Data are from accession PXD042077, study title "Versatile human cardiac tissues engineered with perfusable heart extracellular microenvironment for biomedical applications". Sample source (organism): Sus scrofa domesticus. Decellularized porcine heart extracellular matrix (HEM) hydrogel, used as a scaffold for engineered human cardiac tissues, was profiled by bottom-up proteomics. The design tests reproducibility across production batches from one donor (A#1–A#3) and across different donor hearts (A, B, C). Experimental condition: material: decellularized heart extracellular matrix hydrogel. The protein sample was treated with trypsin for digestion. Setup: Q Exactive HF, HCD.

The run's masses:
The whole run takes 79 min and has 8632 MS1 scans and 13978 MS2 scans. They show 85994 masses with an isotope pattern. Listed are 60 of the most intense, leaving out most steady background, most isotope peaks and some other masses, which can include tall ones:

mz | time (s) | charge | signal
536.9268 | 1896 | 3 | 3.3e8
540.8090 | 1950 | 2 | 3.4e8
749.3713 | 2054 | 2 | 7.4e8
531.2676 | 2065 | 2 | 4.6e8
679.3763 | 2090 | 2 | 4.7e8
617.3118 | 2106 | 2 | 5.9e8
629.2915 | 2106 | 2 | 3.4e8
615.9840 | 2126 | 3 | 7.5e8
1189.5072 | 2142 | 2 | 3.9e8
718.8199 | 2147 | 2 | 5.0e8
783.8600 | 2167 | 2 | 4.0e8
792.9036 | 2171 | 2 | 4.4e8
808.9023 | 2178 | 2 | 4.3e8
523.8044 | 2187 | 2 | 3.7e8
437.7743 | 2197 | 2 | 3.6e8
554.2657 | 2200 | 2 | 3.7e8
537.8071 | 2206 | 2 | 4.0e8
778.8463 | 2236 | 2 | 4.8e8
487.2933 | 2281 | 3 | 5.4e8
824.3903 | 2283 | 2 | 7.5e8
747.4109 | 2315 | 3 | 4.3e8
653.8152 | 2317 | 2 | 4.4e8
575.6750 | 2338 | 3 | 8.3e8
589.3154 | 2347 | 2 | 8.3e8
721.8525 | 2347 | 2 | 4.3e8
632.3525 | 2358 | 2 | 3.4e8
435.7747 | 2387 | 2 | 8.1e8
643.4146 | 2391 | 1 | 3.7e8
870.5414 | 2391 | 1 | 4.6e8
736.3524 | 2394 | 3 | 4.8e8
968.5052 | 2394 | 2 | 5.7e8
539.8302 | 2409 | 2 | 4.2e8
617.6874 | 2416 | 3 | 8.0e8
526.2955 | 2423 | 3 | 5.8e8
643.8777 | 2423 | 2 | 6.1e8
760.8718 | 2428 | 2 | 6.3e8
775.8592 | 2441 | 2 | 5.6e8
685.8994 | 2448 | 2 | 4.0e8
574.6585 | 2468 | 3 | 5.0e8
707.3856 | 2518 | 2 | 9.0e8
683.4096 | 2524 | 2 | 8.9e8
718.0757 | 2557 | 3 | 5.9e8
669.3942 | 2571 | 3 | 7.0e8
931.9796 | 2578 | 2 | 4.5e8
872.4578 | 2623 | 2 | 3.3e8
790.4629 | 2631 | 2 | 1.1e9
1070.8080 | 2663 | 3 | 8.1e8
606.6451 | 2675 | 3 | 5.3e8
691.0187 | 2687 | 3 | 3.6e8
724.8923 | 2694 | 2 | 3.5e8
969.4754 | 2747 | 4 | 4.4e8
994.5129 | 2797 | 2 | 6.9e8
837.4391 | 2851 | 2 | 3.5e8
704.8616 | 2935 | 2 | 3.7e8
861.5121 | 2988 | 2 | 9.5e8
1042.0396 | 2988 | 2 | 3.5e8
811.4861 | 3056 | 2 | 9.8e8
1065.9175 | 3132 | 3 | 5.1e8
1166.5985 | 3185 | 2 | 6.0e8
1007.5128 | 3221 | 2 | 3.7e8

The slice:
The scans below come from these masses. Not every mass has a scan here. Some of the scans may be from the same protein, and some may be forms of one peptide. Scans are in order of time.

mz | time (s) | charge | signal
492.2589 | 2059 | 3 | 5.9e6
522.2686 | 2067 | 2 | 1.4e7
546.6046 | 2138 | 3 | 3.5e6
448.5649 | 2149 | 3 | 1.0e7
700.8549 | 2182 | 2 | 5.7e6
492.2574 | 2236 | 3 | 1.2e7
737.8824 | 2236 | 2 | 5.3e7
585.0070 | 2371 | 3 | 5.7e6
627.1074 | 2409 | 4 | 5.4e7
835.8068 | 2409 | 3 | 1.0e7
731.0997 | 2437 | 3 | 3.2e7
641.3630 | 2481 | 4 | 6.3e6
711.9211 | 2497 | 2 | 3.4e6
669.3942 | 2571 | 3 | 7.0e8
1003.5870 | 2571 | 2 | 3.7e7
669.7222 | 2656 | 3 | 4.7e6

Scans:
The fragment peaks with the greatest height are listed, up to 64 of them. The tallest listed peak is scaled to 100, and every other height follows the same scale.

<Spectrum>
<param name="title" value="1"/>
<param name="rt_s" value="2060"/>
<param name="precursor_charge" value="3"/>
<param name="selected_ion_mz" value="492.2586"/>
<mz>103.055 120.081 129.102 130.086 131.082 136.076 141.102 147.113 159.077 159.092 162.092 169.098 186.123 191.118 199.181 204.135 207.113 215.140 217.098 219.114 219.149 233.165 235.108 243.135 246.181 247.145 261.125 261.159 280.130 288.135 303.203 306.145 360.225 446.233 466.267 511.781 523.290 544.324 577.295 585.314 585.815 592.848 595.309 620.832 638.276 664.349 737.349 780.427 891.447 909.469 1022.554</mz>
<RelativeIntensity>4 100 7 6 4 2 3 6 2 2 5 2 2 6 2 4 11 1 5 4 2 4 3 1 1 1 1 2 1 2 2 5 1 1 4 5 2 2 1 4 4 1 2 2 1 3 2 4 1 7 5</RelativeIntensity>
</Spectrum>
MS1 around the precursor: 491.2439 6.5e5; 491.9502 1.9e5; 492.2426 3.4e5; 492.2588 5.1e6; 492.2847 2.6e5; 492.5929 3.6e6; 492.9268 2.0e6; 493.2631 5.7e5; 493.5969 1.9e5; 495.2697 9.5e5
Leading candidate: FSAFLEK[Carbamidomethyl]EYGVK - 0.75; something unlisted - 0.25
Protein: Alpha-1,4 glucan phosphorylase (A0A4X1V5I1), if the peptide is right
Ions assigned: {"120.081": "F immonium", "129.102": "y1-H2O", "130.086": "y1-NH3", "131.082": "int(SA-CO)", "136.076": "Y immonium", "147.113": "y1", "159.077": "int(SA)", "191.118": "int(AF-CO)", "207.113": "a2", "215.140": "int(LE-CO)", "217.098": "b2-H2O", "219.114": "int(AF)", "233.165": "int(FL-CO)", "235.108": "b2", "243.135": "int(LE)", "246.181": "y2", "261.159": "int(FL)", "288.135": "b3-H2O", "303.203": "y3", "306.145": "b3", "446.233": "y7-H2O²⁺", "466.267": "y4", "511.781": "y8²⁺", "577.295": "y5-H2O", "585.314": "y9²⁺", "585.815": "y9²⁺ iso1", "595.309": "y5", "620.832": "y10²⁺", "664.349": "y11²⁺", "780.427": "y6", "909.469": "y7", "1022.554": "y8"}

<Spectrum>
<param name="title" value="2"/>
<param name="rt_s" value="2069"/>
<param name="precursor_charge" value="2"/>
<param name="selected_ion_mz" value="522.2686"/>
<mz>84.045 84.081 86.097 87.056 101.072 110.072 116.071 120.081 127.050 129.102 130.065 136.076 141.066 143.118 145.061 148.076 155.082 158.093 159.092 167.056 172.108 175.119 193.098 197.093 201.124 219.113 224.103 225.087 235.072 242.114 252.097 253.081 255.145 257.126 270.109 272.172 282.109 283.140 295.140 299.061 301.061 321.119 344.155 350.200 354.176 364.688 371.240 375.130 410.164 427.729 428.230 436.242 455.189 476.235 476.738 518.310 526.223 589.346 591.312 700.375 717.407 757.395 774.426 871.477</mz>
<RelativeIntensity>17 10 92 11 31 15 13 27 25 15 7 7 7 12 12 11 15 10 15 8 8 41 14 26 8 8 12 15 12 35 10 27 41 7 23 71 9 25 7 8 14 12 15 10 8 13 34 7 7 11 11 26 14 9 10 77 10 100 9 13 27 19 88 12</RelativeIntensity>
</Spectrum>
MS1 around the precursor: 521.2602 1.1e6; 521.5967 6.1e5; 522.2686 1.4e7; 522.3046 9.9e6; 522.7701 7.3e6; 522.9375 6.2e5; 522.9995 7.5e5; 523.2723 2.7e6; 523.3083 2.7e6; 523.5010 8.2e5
Leading candidate: [Carbamidomethyl]-DPGQAFVPR - 0.90
Protein: Alpha-1,4 glucan phosphorylase (A0A4X1V5I1)
Ions assigned: {"84.045": "Q-NH3 immonium", "101.072": "Q immonium", "120.081": "F immonium", "145.061": "a1", "155.082": "int(PG)", "158.093": "y1-NH3", "175.119": "y1", "219.113": "int(AF)", "242.114": "a2", "252.097": "b2-H2O", "255.145": "y2-NH3", "257.126": "int(GQA)", "270.109": "b2", "272.172": "y2", "283.140": "int(PGQ)", "354.176": "int(PGQA)", "371.240": "y3", "427.729": "y8-NH3²⁺", "428.230": "y8-NH3²⁺ iso1", "436.242": "y8²⁺", "455.189": "b4", "518.310": "y4", "526.223": "b5", "589.346": "y5", "700.375": "y6-NH3", "717.407": "y6", "757.395": "y7-NH3", "774.426": "y7", "871.477": "y8"}

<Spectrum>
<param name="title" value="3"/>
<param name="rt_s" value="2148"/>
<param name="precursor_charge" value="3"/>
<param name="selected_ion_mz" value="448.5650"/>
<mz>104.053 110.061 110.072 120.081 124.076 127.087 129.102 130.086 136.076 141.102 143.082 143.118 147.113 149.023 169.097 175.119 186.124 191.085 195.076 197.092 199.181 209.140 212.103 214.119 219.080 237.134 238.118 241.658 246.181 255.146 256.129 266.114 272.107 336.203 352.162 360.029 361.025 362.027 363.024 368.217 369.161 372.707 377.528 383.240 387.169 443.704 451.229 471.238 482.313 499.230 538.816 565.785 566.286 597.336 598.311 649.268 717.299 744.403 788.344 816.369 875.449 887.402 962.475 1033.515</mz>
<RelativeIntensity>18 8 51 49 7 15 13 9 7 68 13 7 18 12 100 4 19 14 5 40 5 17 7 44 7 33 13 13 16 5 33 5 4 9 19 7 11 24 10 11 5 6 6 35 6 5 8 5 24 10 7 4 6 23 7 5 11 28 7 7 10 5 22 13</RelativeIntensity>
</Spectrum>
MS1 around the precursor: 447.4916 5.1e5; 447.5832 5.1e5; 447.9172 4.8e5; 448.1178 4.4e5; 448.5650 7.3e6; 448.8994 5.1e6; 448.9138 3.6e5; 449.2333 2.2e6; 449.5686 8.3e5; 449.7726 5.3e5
Leading candidate: VNPASMFDVHVK - 0.99
Protein: Alpha-1,4 glucan phosphorylase (A0A4X1V5I1)
Ions assigned: {"104.053": "M immonium", "110.072": "H immonium", "120.081": "F immonium", "129.102": "y1-H2O", "130.086": "y1-NH3", "141.102": "int(PA-CO)", "147.113": "y1", "169.097": "int(PA)", "186.124": "a2", "191.085": "int(SM-CO)", "197.092": "b2-NH3", "209.140": "int(VH-CO)", "212.103": "int(NP)", "214.119": "b2", "219.080": "int(SM)", "237.134": "int(VH)", "238.118": "int(PAS-H2O)", "241.658": "y4²⁺", "246.181": "y2", "256.129": "int(PAS)", "336.203": "int(VHV)", "352.162": "int(DVH)", "372.707": "y6²⁺", "377.528": "y10³⁺", "383.240": "y3", "387.169": "int(PASM)", "451.229": "b5-H2O", "482.313": "y4", "499.230": "int(FDVH)", "565.785": "y10²⁺", "566.286": "y10²⁺ iso1", "597.336": "y5", "649.268": "int(PASMFD)", "744.403": "y6", "875.449": "y7", "962.475": "y8", "1033.515": "y9"}

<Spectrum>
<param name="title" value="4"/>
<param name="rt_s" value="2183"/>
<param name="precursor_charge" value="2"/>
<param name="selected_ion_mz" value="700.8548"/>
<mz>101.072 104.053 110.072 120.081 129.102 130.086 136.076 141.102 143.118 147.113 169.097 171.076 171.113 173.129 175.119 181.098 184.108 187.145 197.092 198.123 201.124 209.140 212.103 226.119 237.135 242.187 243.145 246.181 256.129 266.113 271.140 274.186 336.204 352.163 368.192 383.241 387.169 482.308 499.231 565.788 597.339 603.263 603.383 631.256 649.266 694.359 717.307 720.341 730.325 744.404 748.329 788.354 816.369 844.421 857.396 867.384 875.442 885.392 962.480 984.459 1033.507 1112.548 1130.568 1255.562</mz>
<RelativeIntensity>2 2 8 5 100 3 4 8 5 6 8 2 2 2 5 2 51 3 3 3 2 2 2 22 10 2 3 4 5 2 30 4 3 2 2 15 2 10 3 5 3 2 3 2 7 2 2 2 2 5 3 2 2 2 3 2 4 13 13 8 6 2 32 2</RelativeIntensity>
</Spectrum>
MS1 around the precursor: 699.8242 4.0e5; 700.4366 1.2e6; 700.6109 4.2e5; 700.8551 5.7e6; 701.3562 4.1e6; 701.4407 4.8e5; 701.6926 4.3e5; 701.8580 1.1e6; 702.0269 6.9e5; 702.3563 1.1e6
Compared with scan 3, the neutral mass is about 57.02 Da heavier. The peaks in common include that scan's y3, y4, y5, y6, y7, y8, y9 and y10²⁺. Shifted by that mass: scan 3's b2 to 271.140.
Leading candidate: [Carbamidomethyl]-VNPASMFDVHVK - 0.70; something unlisted - 0.30
Protein: Alpha-1,4 glucan phosphorylase (A0A4X1V5I1), if the peptide is right
Ions assigned: {"104.053": "M immonium", "110.072": "H immonium", "120.081": "F immonium", "129.102": "a1", "130.086": "y1-NH3", "141.102": "int(PA-CO)", "147.113": "y1", "169.097": "int(PA)", "184.108": "int(NP-CO)", "209.140": "int(VH-CO)", "212.103": "int(NP)", "237.135": "int(VH)", "243.145": "a2", "246.181": "y2", "256.129": "int(PAS)", "271.140": "b2", "336.204": "int(VHV)", "352.163": "int(DVH)", "368.192": "b3", "383.241": "y3", "387.169": "int(PASM)", "482.308": "y4", "499.231": "int(FDVH)", "565.788": "y10²⁺", "597.339": "y5", "649.266": "int(PASMFD)", "744.404": "y6", "875.442": "y7", "962.480": "y8", "1033.507": "y9", "1112.548": "y10-H2O", "1130.568": "y10"}

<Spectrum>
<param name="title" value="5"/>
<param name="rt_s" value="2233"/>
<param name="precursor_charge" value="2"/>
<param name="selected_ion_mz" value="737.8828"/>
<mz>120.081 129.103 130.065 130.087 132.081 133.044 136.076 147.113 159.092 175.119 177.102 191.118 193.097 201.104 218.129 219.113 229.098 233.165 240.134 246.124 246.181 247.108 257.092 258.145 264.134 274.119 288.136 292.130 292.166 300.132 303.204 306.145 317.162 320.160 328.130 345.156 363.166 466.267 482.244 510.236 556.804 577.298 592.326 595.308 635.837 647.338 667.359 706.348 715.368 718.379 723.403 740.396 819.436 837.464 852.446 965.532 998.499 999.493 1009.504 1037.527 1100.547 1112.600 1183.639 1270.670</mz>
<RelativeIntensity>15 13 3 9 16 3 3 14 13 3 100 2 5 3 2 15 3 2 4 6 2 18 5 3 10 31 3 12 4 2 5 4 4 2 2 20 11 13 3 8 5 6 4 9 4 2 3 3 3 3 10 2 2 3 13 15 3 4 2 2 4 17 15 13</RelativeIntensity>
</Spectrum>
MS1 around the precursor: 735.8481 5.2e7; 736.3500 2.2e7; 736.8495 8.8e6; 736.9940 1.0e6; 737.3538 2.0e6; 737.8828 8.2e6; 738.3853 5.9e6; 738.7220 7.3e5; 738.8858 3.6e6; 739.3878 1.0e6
Leading candidate: [Carbamidomethyl]-FSAFLEKEYGVK - 0.85; something unlisted - 0.15
Protein: Alpha-1,4 glucan phosphorylase (A0A4X1V5I1)
Ions assigned: {"120.081": "F immonium", "129.103": "y1-H2O", "130.087": "y1-NH3", "136.076": "Y immonium", "147.113": "y1", "177.102": "a1", "191.118": "int(AF-CO)", "219.113": "int(AF)", "240.134": "int(EK-H2O)", "246.181": "y2", "258.145": "int(EK)", "264.134": "a2", "274.119": "b2-H2O", "288.136": "int(SAF-H2O)", "292.130": "b2", "303.204": "y3", "306.145": "int(SAF)", "320.160": "int(YGV)", "345.156": "b3-H2O", "363.166": "b3", "466.267": "y4", "482.244": "a4", "510.236": "b4", "556.804": "y9²⁺", "577.298": "y5-H2O", "592.326": "y10²⁺", "595.308": "y5", "635.837": "y11²⁺", "723.403": "y6", "852.446": "y7", "965.532": "y8", "1009.504": "b8", "1112.600": "y9", "1183.639": "y10", "1270.670": "y11"}

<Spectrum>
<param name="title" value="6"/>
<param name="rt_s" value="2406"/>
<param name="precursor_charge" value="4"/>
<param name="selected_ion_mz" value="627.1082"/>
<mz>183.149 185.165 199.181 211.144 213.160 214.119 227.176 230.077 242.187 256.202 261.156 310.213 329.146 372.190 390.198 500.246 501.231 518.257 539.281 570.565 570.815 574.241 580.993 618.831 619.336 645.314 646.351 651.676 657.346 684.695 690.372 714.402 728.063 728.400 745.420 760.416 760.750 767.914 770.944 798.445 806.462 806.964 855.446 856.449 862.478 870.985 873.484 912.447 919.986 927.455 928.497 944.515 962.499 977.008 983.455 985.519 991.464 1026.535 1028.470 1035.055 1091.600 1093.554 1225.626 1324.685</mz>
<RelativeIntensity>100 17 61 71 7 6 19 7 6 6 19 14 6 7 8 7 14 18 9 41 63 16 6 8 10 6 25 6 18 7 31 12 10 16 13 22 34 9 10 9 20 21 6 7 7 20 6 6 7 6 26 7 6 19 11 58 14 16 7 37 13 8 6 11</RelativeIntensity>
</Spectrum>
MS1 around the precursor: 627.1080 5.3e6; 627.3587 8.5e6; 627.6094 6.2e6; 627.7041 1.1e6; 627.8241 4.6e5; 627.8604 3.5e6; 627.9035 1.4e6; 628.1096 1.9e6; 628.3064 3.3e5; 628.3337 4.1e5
Leading candidate: LLPLVNDEALIRDVAQVKQENK - 0.99
Protein: Alpha-1,4 glucan phosphorylase (A0A4X1V5I1)
Ions assigned: {"183.149": "int(LP-CO)", "185.165": "int(LV-CO)", "199.181": "a2", "211.144": "int(LP)", "213.160": "int(LV)", "214.119": "int(VN)", "227.176": "b2", "230.077": "int(ND)", "261.156": "y2", "310.213": "int(PLV)", "329.146": "int(VND)", "372.190": "y3-H2O", "390.198": "y3", "500.246": "y4-H2O", "501.231": "y4-NH3", "518.257": "y4", "539.281": "int(PLVND)", "570.565": "y20⁴⁺", "570.815": "y20⁴⁺ iso1", "580.993": "y15³⁺", "619.336": "y16³⁺", "646.351": "y5", "657.346": "y17³⁺", "690.372": "y18³⁺", "714.402": "y12²⁺", "728.063": "y19³⁺", "728.400": "y6-NH3", "745.420": "y6", "760.416": "y20³⁺", "760.750": "y20³⁺ iso1", "770.944": "y13²⁺", "806.462": "y14²⁺", "806.964": "y14²⁺ iso1", "856.449": "y7-NH3", "862.478": "y15-NH3²⁺", "870.985": "y15²⁺", "873.484": "y7", "919.986": "y16-NH3²⁺", "928.497": "y16²⁺", "944.515": "y8", "977.008": "y17-NH3²⁺", "985.519": "y17²⁺", "1026.535": "y18-NH3²⁺", "1035.055": "y18²⁺", "1091.600": "y19²⁺"}

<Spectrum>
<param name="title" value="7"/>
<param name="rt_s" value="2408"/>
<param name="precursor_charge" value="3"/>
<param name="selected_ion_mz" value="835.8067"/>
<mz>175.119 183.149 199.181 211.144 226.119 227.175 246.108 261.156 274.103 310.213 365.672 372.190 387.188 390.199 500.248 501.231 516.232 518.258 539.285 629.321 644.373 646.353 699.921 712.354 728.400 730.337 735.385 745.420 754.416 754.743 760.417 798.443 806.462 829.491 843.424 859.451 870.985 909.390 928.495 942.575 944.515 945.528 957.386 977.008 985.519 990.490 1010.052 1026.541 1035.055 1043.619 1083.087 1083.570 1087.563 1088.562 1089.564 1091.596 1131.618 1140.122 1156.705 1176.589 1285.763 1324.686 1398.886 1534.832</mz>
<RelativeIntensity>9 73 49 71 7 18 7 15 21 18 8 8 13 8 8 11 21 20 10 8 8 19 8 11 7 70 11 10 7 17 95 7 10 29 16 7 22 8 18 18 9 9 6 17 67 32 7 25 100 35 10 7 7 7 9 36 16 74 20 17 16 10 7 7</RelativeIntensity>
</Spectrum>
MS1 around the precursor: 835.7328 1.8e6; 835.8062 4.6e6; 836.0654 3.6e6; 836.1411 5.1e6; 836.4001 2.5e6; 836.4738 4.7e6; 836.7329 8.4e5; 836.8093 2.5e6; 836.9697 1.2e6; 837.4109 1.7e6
Same neutral mass as scan 6, in a different charge state and at about the same time. The peaks in common include that scan's y8, y14²⁺, y15²⁺, y16²⁺, y17²⁺, y18²⁺, y19²⁺ and y20³⁺.
Leading candidate: LLPLVNDEALIRDVAQVKQENK - 0.99
Protein: Alpha-1,4 glucan phosphorylase (A0A4X1V5I1)
Ions assigned: {"183.149": "int(LP-CO)", "199.181": "a2", "211.144": "int(LP)", "227.175": "b2", "261.156": "y2", "310.213": "int(PLV)", "372.190": "y3-H2O", "390.199": "y3", "500.248": "y4-H2O", "501.231": "y4-NH3", "518.258": "y4", "539.285": "int(PLVND)", "629.321": "y5-NH3", "646.353": "y5", "728.400": "y6-NH3", "745.420": "y6", "760.417": "y20³⁺", "806.462": "y14²⁺", "870.985": "y15²⁺", "928.495": "y16²⁺", "944.515": "y8", "977.008": "y17-NH3²⁺", "985.519": "y17²⁺", "1035.055": "y18²⁺", "1083.087": "y19-NH3²⁺", "1091.596": "y19²⁺", "1131.618": "y20-NH3²⁺", "1140.122": "y20²⁺"}

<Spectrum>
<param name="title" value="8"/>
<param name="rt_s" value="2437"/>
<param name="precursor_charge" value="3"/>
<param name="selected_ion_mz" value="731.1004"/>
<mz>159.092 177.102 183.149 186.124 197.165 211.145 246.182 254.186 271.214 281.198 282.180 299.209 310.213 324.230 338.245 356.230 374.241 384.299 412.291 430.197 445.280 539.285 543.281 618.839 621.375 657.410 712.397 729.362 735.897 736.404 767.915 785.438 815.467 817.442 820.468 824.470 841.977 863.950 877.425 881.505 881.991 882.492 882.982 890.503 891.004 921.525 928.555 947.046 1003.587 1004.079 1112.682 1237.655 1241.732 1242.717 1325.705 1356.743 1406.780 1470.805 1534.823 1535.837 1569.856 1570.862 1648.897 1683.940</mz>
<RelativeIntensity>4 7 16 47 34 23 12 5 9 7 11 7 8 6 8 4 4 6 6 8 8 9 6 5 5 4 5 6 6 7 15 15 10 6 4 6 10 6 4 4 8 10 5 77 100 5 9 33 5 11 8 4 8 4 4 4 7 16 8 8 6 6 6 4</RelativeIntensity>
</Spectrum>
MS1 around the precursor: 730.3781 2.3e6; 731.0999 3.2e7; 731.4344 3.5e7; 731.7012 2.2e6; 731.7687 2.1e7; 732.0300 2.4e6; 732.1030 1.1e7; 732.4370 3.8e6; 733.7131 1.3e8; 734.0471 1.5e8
Leading candidate: [Carbamidomethyl]-KLLPLVNDEALIRDVAQVK - 0.85; something unlisted - 0.15
Protein: Alpha-1,4 glucan phosphorylase (A0A4X1V5I1)
Ions assigned: {"183.149": "int(LP-CO)", "186.124": "b1", "211.145": "int(LP)", "246.182": "y2", "271.214": "a2", "281.198": "b2-H2O", "282.180": "b2-NH3", "299.209": "b2", "310.213": "int(PLV)", "324.230": "int(LLP)", "356.230": "y3-H2O", "374.241": "y3", "384.299": "a3", "412.291": "b3", "445.280": "y4", "539.285": "int(PLVND)", "621.375": "y11²⁺", "735.897": "y13²⁺", "736.404": "y13²⁺ iso1", "785.438": "y14²⁺", "815.467": "y7", "824.470": "b14²⁺", "841.977": "y15²⁺", "881.505": "y16-H2O²⁺", "881.991": "y16-NH3²⁺", "882.492": "y16-NH3²⁺ iso1", "890.503": "y16²⁺", "891.004": "y16²⁺ iso1", "928.555": "y8", "947.046": "y17²⁺", "1003.587": "y18²⁺", "1112.682": "y10", "1241.732": "y11", "1356.743": "y12", "1470.805": "y13", "1569.856": "y14", "1570.862": "y14 iso1"}

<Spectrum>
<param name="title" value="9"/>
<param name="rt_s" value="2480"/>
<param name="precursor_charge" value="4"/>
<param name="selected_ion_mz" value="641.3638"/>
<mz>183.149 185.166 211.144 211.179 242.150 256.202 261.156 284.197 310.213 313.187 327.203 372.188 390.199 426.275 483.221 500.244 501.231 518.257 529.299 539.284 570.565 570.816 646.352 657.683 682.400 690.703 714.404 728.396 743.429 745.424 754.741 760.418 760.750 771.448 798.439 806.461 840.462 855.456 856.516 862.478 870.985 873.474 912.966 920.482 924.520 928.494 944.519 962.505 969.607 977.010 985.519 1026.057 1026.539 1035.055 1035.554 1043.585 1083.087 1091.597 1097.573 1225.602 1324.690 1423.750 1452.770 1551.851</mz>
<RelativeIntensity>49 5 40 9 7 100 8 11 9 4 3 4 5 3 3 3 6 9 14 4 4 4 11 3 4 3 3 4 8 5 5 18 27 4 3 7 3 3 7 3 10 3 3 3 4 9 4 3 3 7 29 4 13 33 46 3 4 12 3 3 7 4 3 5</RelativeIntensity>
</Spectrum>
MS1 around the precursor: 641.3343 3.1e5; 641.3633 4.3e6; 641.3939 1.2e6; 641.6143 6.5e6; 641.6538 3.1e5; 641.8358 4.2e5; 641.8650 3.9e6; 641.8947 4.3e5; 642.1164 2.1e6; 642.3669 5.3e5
Compared with scan 6, the neutral mass is about 57.02 Da heavier. Shared peaks include scan 6's y12²⁺, y14²⁺, y15²⁺, y16²⁺, y17²⁺, y18²⁺, y19²⁺ and y20⁴⁺. Shifted by that mass: scan 6's b2 to 284.197.
Leading candidate: [Carbamidomethyl]-LLPLVNDEALIRDVAQVKQENK - 0.70; something unlisted - 0.30
Protein: Alpha-1,4 glucan phosphorylase (A0A4X1V5I1), if the peptide is right
Ions assigned: {"183.149": "int(LP-CO)", "211.144": "int(LP)", "256.202": "a2", "261.156": "y2", "284.197": "b2", "310.213": "int(PLV)", "327.203": "int(LVN)", "372.188": "y3-H2O", "390.199": "y3", "500.244": "y4-H2O", "501.231": "y4-NH3", "518.257": "y4", "539.284": "int(PLVND)", "570.565": "y20⁴⁺", "570.816": "y20⁴⁺ iso1", "646.352": "y5", "682.400": "b18³⁺", "714.404": "y12²⁺", "728.396": "y6-NH3", "745.424": "y6", "806.461": "y14²⁺", "862.478": "y15-NH3²⁺", "870.985": "y15²⁺", "873.474": "y7", "928.494": "y16²⁺", "944.519": "y8", "977.010": "y17-NH3²⁺", "985.519": "y17²⁺", "1026.057": "y18-H2O²⁺", "1035.055": "y18²⁺", "1035.554": "y18²⁺ iso1", "1043.585": "y9", "1083.087": "y19-NH3²⁺", "1091.597": "y19²⁺"}

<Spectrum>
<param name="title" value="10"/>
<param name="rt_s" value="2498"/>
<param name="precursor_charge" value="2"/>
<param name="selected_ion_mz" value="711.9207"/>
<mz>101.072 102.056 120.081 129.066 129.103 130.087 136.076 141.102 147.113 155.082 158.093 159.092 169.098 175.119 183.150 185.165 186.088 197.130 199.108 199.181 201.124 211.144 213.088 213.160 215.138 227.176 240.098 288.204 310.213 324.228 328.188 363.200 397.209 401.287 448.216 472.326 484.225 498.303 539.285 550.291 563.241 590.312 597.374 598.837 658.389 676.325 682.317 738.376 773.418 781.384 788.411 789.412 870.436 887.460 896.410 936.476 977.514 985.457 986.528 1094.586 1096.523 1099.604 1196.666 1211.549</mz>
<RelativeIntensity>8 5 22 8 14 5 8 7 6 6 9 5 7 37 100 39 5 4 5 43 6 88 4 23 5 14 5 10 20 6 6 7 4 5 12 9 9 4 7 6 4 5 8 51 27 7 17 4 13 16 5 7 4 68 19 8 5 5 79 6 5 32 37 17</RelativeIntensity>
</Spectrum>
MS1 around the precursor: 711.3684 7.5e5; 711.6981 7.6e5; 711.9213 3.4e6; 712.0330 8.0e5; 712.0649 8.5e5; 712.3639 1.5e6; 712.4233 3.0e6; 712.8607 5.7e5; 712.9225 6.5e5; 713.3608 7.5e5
Leading candidate: LLPLVNDE[Carbamidomethyl]ALIR - 0.75; something unlisted - 0.25
Protein: Alpha-1,4 glucan phosphorylase (A0A4X1V5I1), if the peptide is right
Ions assigned: {"158.093": "y1-NH3", "175.119": "y1", "183.150": "int(LP-CO)", "185.165": "int(LV-CO)", "199.181": "a2", "211.144": "int(LP)", "213.160": "int(LV)", "227.176": "b2", "288.204": "y2", "310.213": "int(PLV)", "324.228": "b3", "401.287": "y3", "472.326": "y4", "539.285": "int(PLVND)", "598.837": "y10²⁺", "658.389": "y5", "773.418": "y6", "870.436": "y7-NH3", "887.460": "y7", "986.528": "y8", "1099.604": "y9", "1196.666": "y10"}

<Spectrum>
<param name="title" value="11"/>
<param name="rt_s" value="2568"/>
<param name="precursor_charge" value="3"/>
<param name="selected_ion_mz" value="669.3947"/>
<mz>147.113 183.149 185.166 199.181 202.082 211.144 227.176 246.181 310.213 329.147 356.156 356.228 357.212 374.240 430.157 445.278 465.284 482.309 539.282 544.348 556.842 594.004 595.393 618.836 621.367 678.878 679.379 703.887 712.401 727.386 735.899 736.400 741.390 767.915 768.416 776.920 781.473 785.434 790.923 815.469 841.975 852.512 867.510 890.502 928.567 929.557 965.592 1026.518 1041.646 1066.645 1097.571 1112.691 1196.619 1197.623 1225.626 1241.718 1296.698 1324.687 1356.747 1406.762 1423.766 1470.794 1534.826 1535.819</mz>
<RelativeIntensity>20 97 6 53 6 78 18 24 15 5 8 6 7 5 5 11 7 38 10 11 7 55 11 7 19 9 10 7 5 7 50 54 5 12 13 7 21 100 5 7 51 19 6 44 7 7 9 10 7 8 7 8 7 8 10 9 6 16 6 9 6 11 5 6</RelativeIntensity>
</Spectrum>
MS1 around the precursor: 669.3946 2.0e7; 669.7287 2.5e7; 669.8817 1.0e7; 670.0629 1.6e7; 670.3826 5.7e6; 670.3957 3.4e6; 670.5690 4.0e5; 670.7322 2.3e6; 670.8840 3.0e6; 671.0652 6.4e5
Against scan 8, the neutral mass is about 185.12 Da lighter. Shared peaks include that scan's y11, y11²⁺, y12, y13, y13²⁺, y14²⁺, y15²⁺ and y16²⁺. Shifted by that mass: scan 8's b3 to 227.176 (b2 here).
Leading candidate: LLPLVNDEALIRDVAQVK - 0.99
Protein: Alpha-1,4 glucan phosphorylase (A0A4X1V5I1)
Ions assigned: {"147.113": "y1", "183.149": "int(LP-CO)", "199.181": "a2", "211.144": "int(LP)", "227.176": "b2", "246.181": "y2", "310.213": "int(PLV)", "329.147": "int(VND)", "356.228": "y3-H2O", "357.212": "y3-NH3", "374.240": "y3", "430.157": "int(NDEA)", "445.278": "y4", "539.282": "int(PLVND)", "544.348": "y5", "556.842": "y10²⁺", "594.004": "y16³⁺", "621.367": "y11²⁺", "678.878": "y12²⁺", "679.379": "y12²⁺ iso1", "727.386": "y13-NH3²⁺", "735.899": "y13²⁺", "736.400": "y13²⁺ iso1", "776.920": "y14-NH3²⁺", "785.434": "y14²⁺", "815.469": "y7", "841.975": "y15²⁺", "890.502": "y16²⁺", "928.567": "y8", "1041.646": "y9", "1112.691": "y10", "1241.718": "y11", "1356.747": "y12", "1470.794": "y13"}
Probable co-eluting peptide: NSATLAWLPPLR, charge 2, m/z 669.88; its peaks: b2 202.082, y4 482.309, y5 595.393, y6 781.473, y7 852.512, y8 965.592, y9 1066.645

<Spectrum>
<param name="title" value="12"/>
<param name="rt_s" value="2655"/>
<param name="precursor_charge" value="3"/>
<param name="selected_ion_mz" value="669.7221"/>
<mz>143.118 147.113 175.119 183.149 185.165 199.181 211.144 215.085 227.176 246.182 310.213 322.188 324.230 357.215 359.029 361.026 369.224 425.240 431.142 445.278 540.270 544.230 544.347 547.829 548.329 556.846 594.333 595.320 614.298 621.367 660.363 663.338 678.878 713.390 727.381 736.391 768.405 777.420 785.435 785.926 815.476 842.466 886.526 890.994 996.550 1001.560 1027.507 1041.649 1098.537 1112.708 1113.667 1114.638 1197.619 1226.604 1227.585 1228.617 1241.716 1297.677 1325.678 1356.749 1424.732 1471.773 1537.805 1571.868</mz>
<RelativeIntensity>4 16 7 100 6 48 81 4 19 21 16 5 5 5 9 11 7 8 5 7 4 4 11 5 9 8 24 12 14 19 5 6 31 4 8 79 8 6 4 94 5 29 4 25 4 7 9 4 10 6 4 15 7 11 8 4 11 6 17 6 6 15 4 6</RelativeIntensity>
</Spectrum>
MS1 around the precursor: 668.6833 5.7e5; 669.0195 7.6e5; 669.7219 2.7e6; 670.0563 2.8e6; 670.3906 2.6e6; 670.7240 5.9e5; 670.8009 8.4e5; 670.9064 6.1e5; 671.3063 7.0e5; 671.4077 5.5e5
Compared with scan 11, the neutral mass is about 0.98 Da heavier. The peaks in common include scan 11's y5, y7, y9, y10²⁺, y11, y11²⁺, y12 and y12²⁺. Shifted by that mass, divided by the ion's charge: that scan's y13 to 1471.773, y13²⁺ to 736.391, y14²⁺ to 785.926, y15²⁺ to 842.466, y16²⁺ to 890.994.
Leading candidate: LLPLVN[Deamidated]DEALIRDVAQVK - 0.99
Protein: Alpha-1,4 glucan phosphorylase (A0A4X1V5I1)
Ions assigned: {"147.113": "y1", "183.149": "int(LP-CO)", "199.181": "a2", "211.144": "int(LP)", "227.176": "b2", "246.182": "y2", "310.213": "int(PLV)", "324.230": "b3", "357.215": "y3-NH3", "425.240": "int(PLVN[Deamidated])", "431.142": "int(N[Deamidated]DEA)", "445.278": "y4", "540.270": "int(PLVN[Deamidated]D)", "544.347": "y5", "548.329": "y10-NH3²⁺", "556.846": "y10²⁺", "594.333": "y16³⁺", "621.367": "y11²⁺", "678.878": "y12²⁺", "727.381": "y13-H2O²⁺", "736.391": "y13²⁺", "777.420": "y14-NH3²⁺", "785.926": "y14²⁺", "815.476": "y7", "842.466": "y15²⁺", "890.994": "y16²⁺", "1041.649": "y9", "1241.716": "y11", "1356.749": "y12", "1471.773": "y13"}

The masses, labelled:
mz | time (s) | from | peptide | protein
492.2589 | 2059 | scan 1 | FSAFLEK[Carbamidomethyl]EYGVK (uncertain) | Alpha-1,4 glucan phosphorylase (A0A4X1V5I1), if the peptide is right
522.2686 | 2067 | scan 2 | [Carbamidomethyl]-DPGQAFVPR | Alpha-1,4 glucan phosphorylase (A0A4X1V5I1)
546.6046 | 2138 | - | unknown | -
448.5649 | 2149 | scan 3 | VNPASMFDVHVK | Alpha-1,4 glucan phosphorylase (A0A4X1V5I1)
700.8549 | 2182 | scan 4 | [Carbamidomethyl]-VNPASMFDVHVK (uncertain) | Alpha-1,4 glucan phosphorylase (A0A4X1V5I1), if the peptide is right
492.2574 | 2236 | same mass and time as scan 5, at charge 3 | [Carbamidomethyl]-FSAFLEKEYGVK | Alpha-1,4 glucan phosphorylase (A0A4X1V5I1)
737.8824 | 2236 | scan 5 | [Carbamidomethyl]-FSAFLEKEYGVK | Alpha-1,4 glucan phosphorylase (A0A4X1V5I1)
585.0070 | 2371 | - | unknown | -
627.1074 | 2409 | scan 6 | LLPLVNDEALIRDVAQVKQENK | Alpha-1,4 glucan phosphorylase (A0A4X1V5I1)
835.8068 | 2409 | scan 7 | LLPLVNDEALIRDVAQVKQENK | Alpha-1,4 glucan phosphorylase (A0A4X1V5I1)
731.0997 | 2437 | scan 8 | [Carbamidomethyl]-KLLPLVNDEALIRDVAQVK | Alpha-1,4 glucan phosphorylase (A0A4X1V5I1)
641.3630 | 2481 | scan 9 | [Carbamidomethyl]-LLPLVNDEALIRDVAQVKQENK (uncertain) | Alpha-1,4 glucan phosphorylase (A0A4X1V5I1), if the peptide is right
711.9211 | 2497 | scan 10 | LLPLVNDE[Carbamidomethyl]ALIR (uncertain) | Alpha-1,4 glucan phosphorylase (A0A4X1V5I1), if the peptide is right
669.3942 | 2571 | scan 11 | LLPLVNDEALIRDVAQVK | Alpha-1,4 glucan phosphorylase (A0A4X1V5I1)
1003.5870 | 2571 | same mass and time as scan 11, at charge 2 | LLPLVNDEALIRDVAQVK | Alpha-1,4 glucan phosphorylase (A0A4X1V5I1)
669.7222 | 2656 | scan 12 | LLPLVN[Deamidated]DEALIRDVAQVK | Alpha-1,4 glucan phosphorylase (A0A4X1V5I1)

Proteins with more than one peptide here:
- Scans 2, 3, 5, 6, 7, 8, 11 and 12: 6 peptides of Alpha-1,4 glucan phosphorylase (A0A4X1V5I1). These scans cover residues 521-543, 546-569 and 594-602 of its 843 residues. Scans 1, 4, 9 and 10 may belong here too.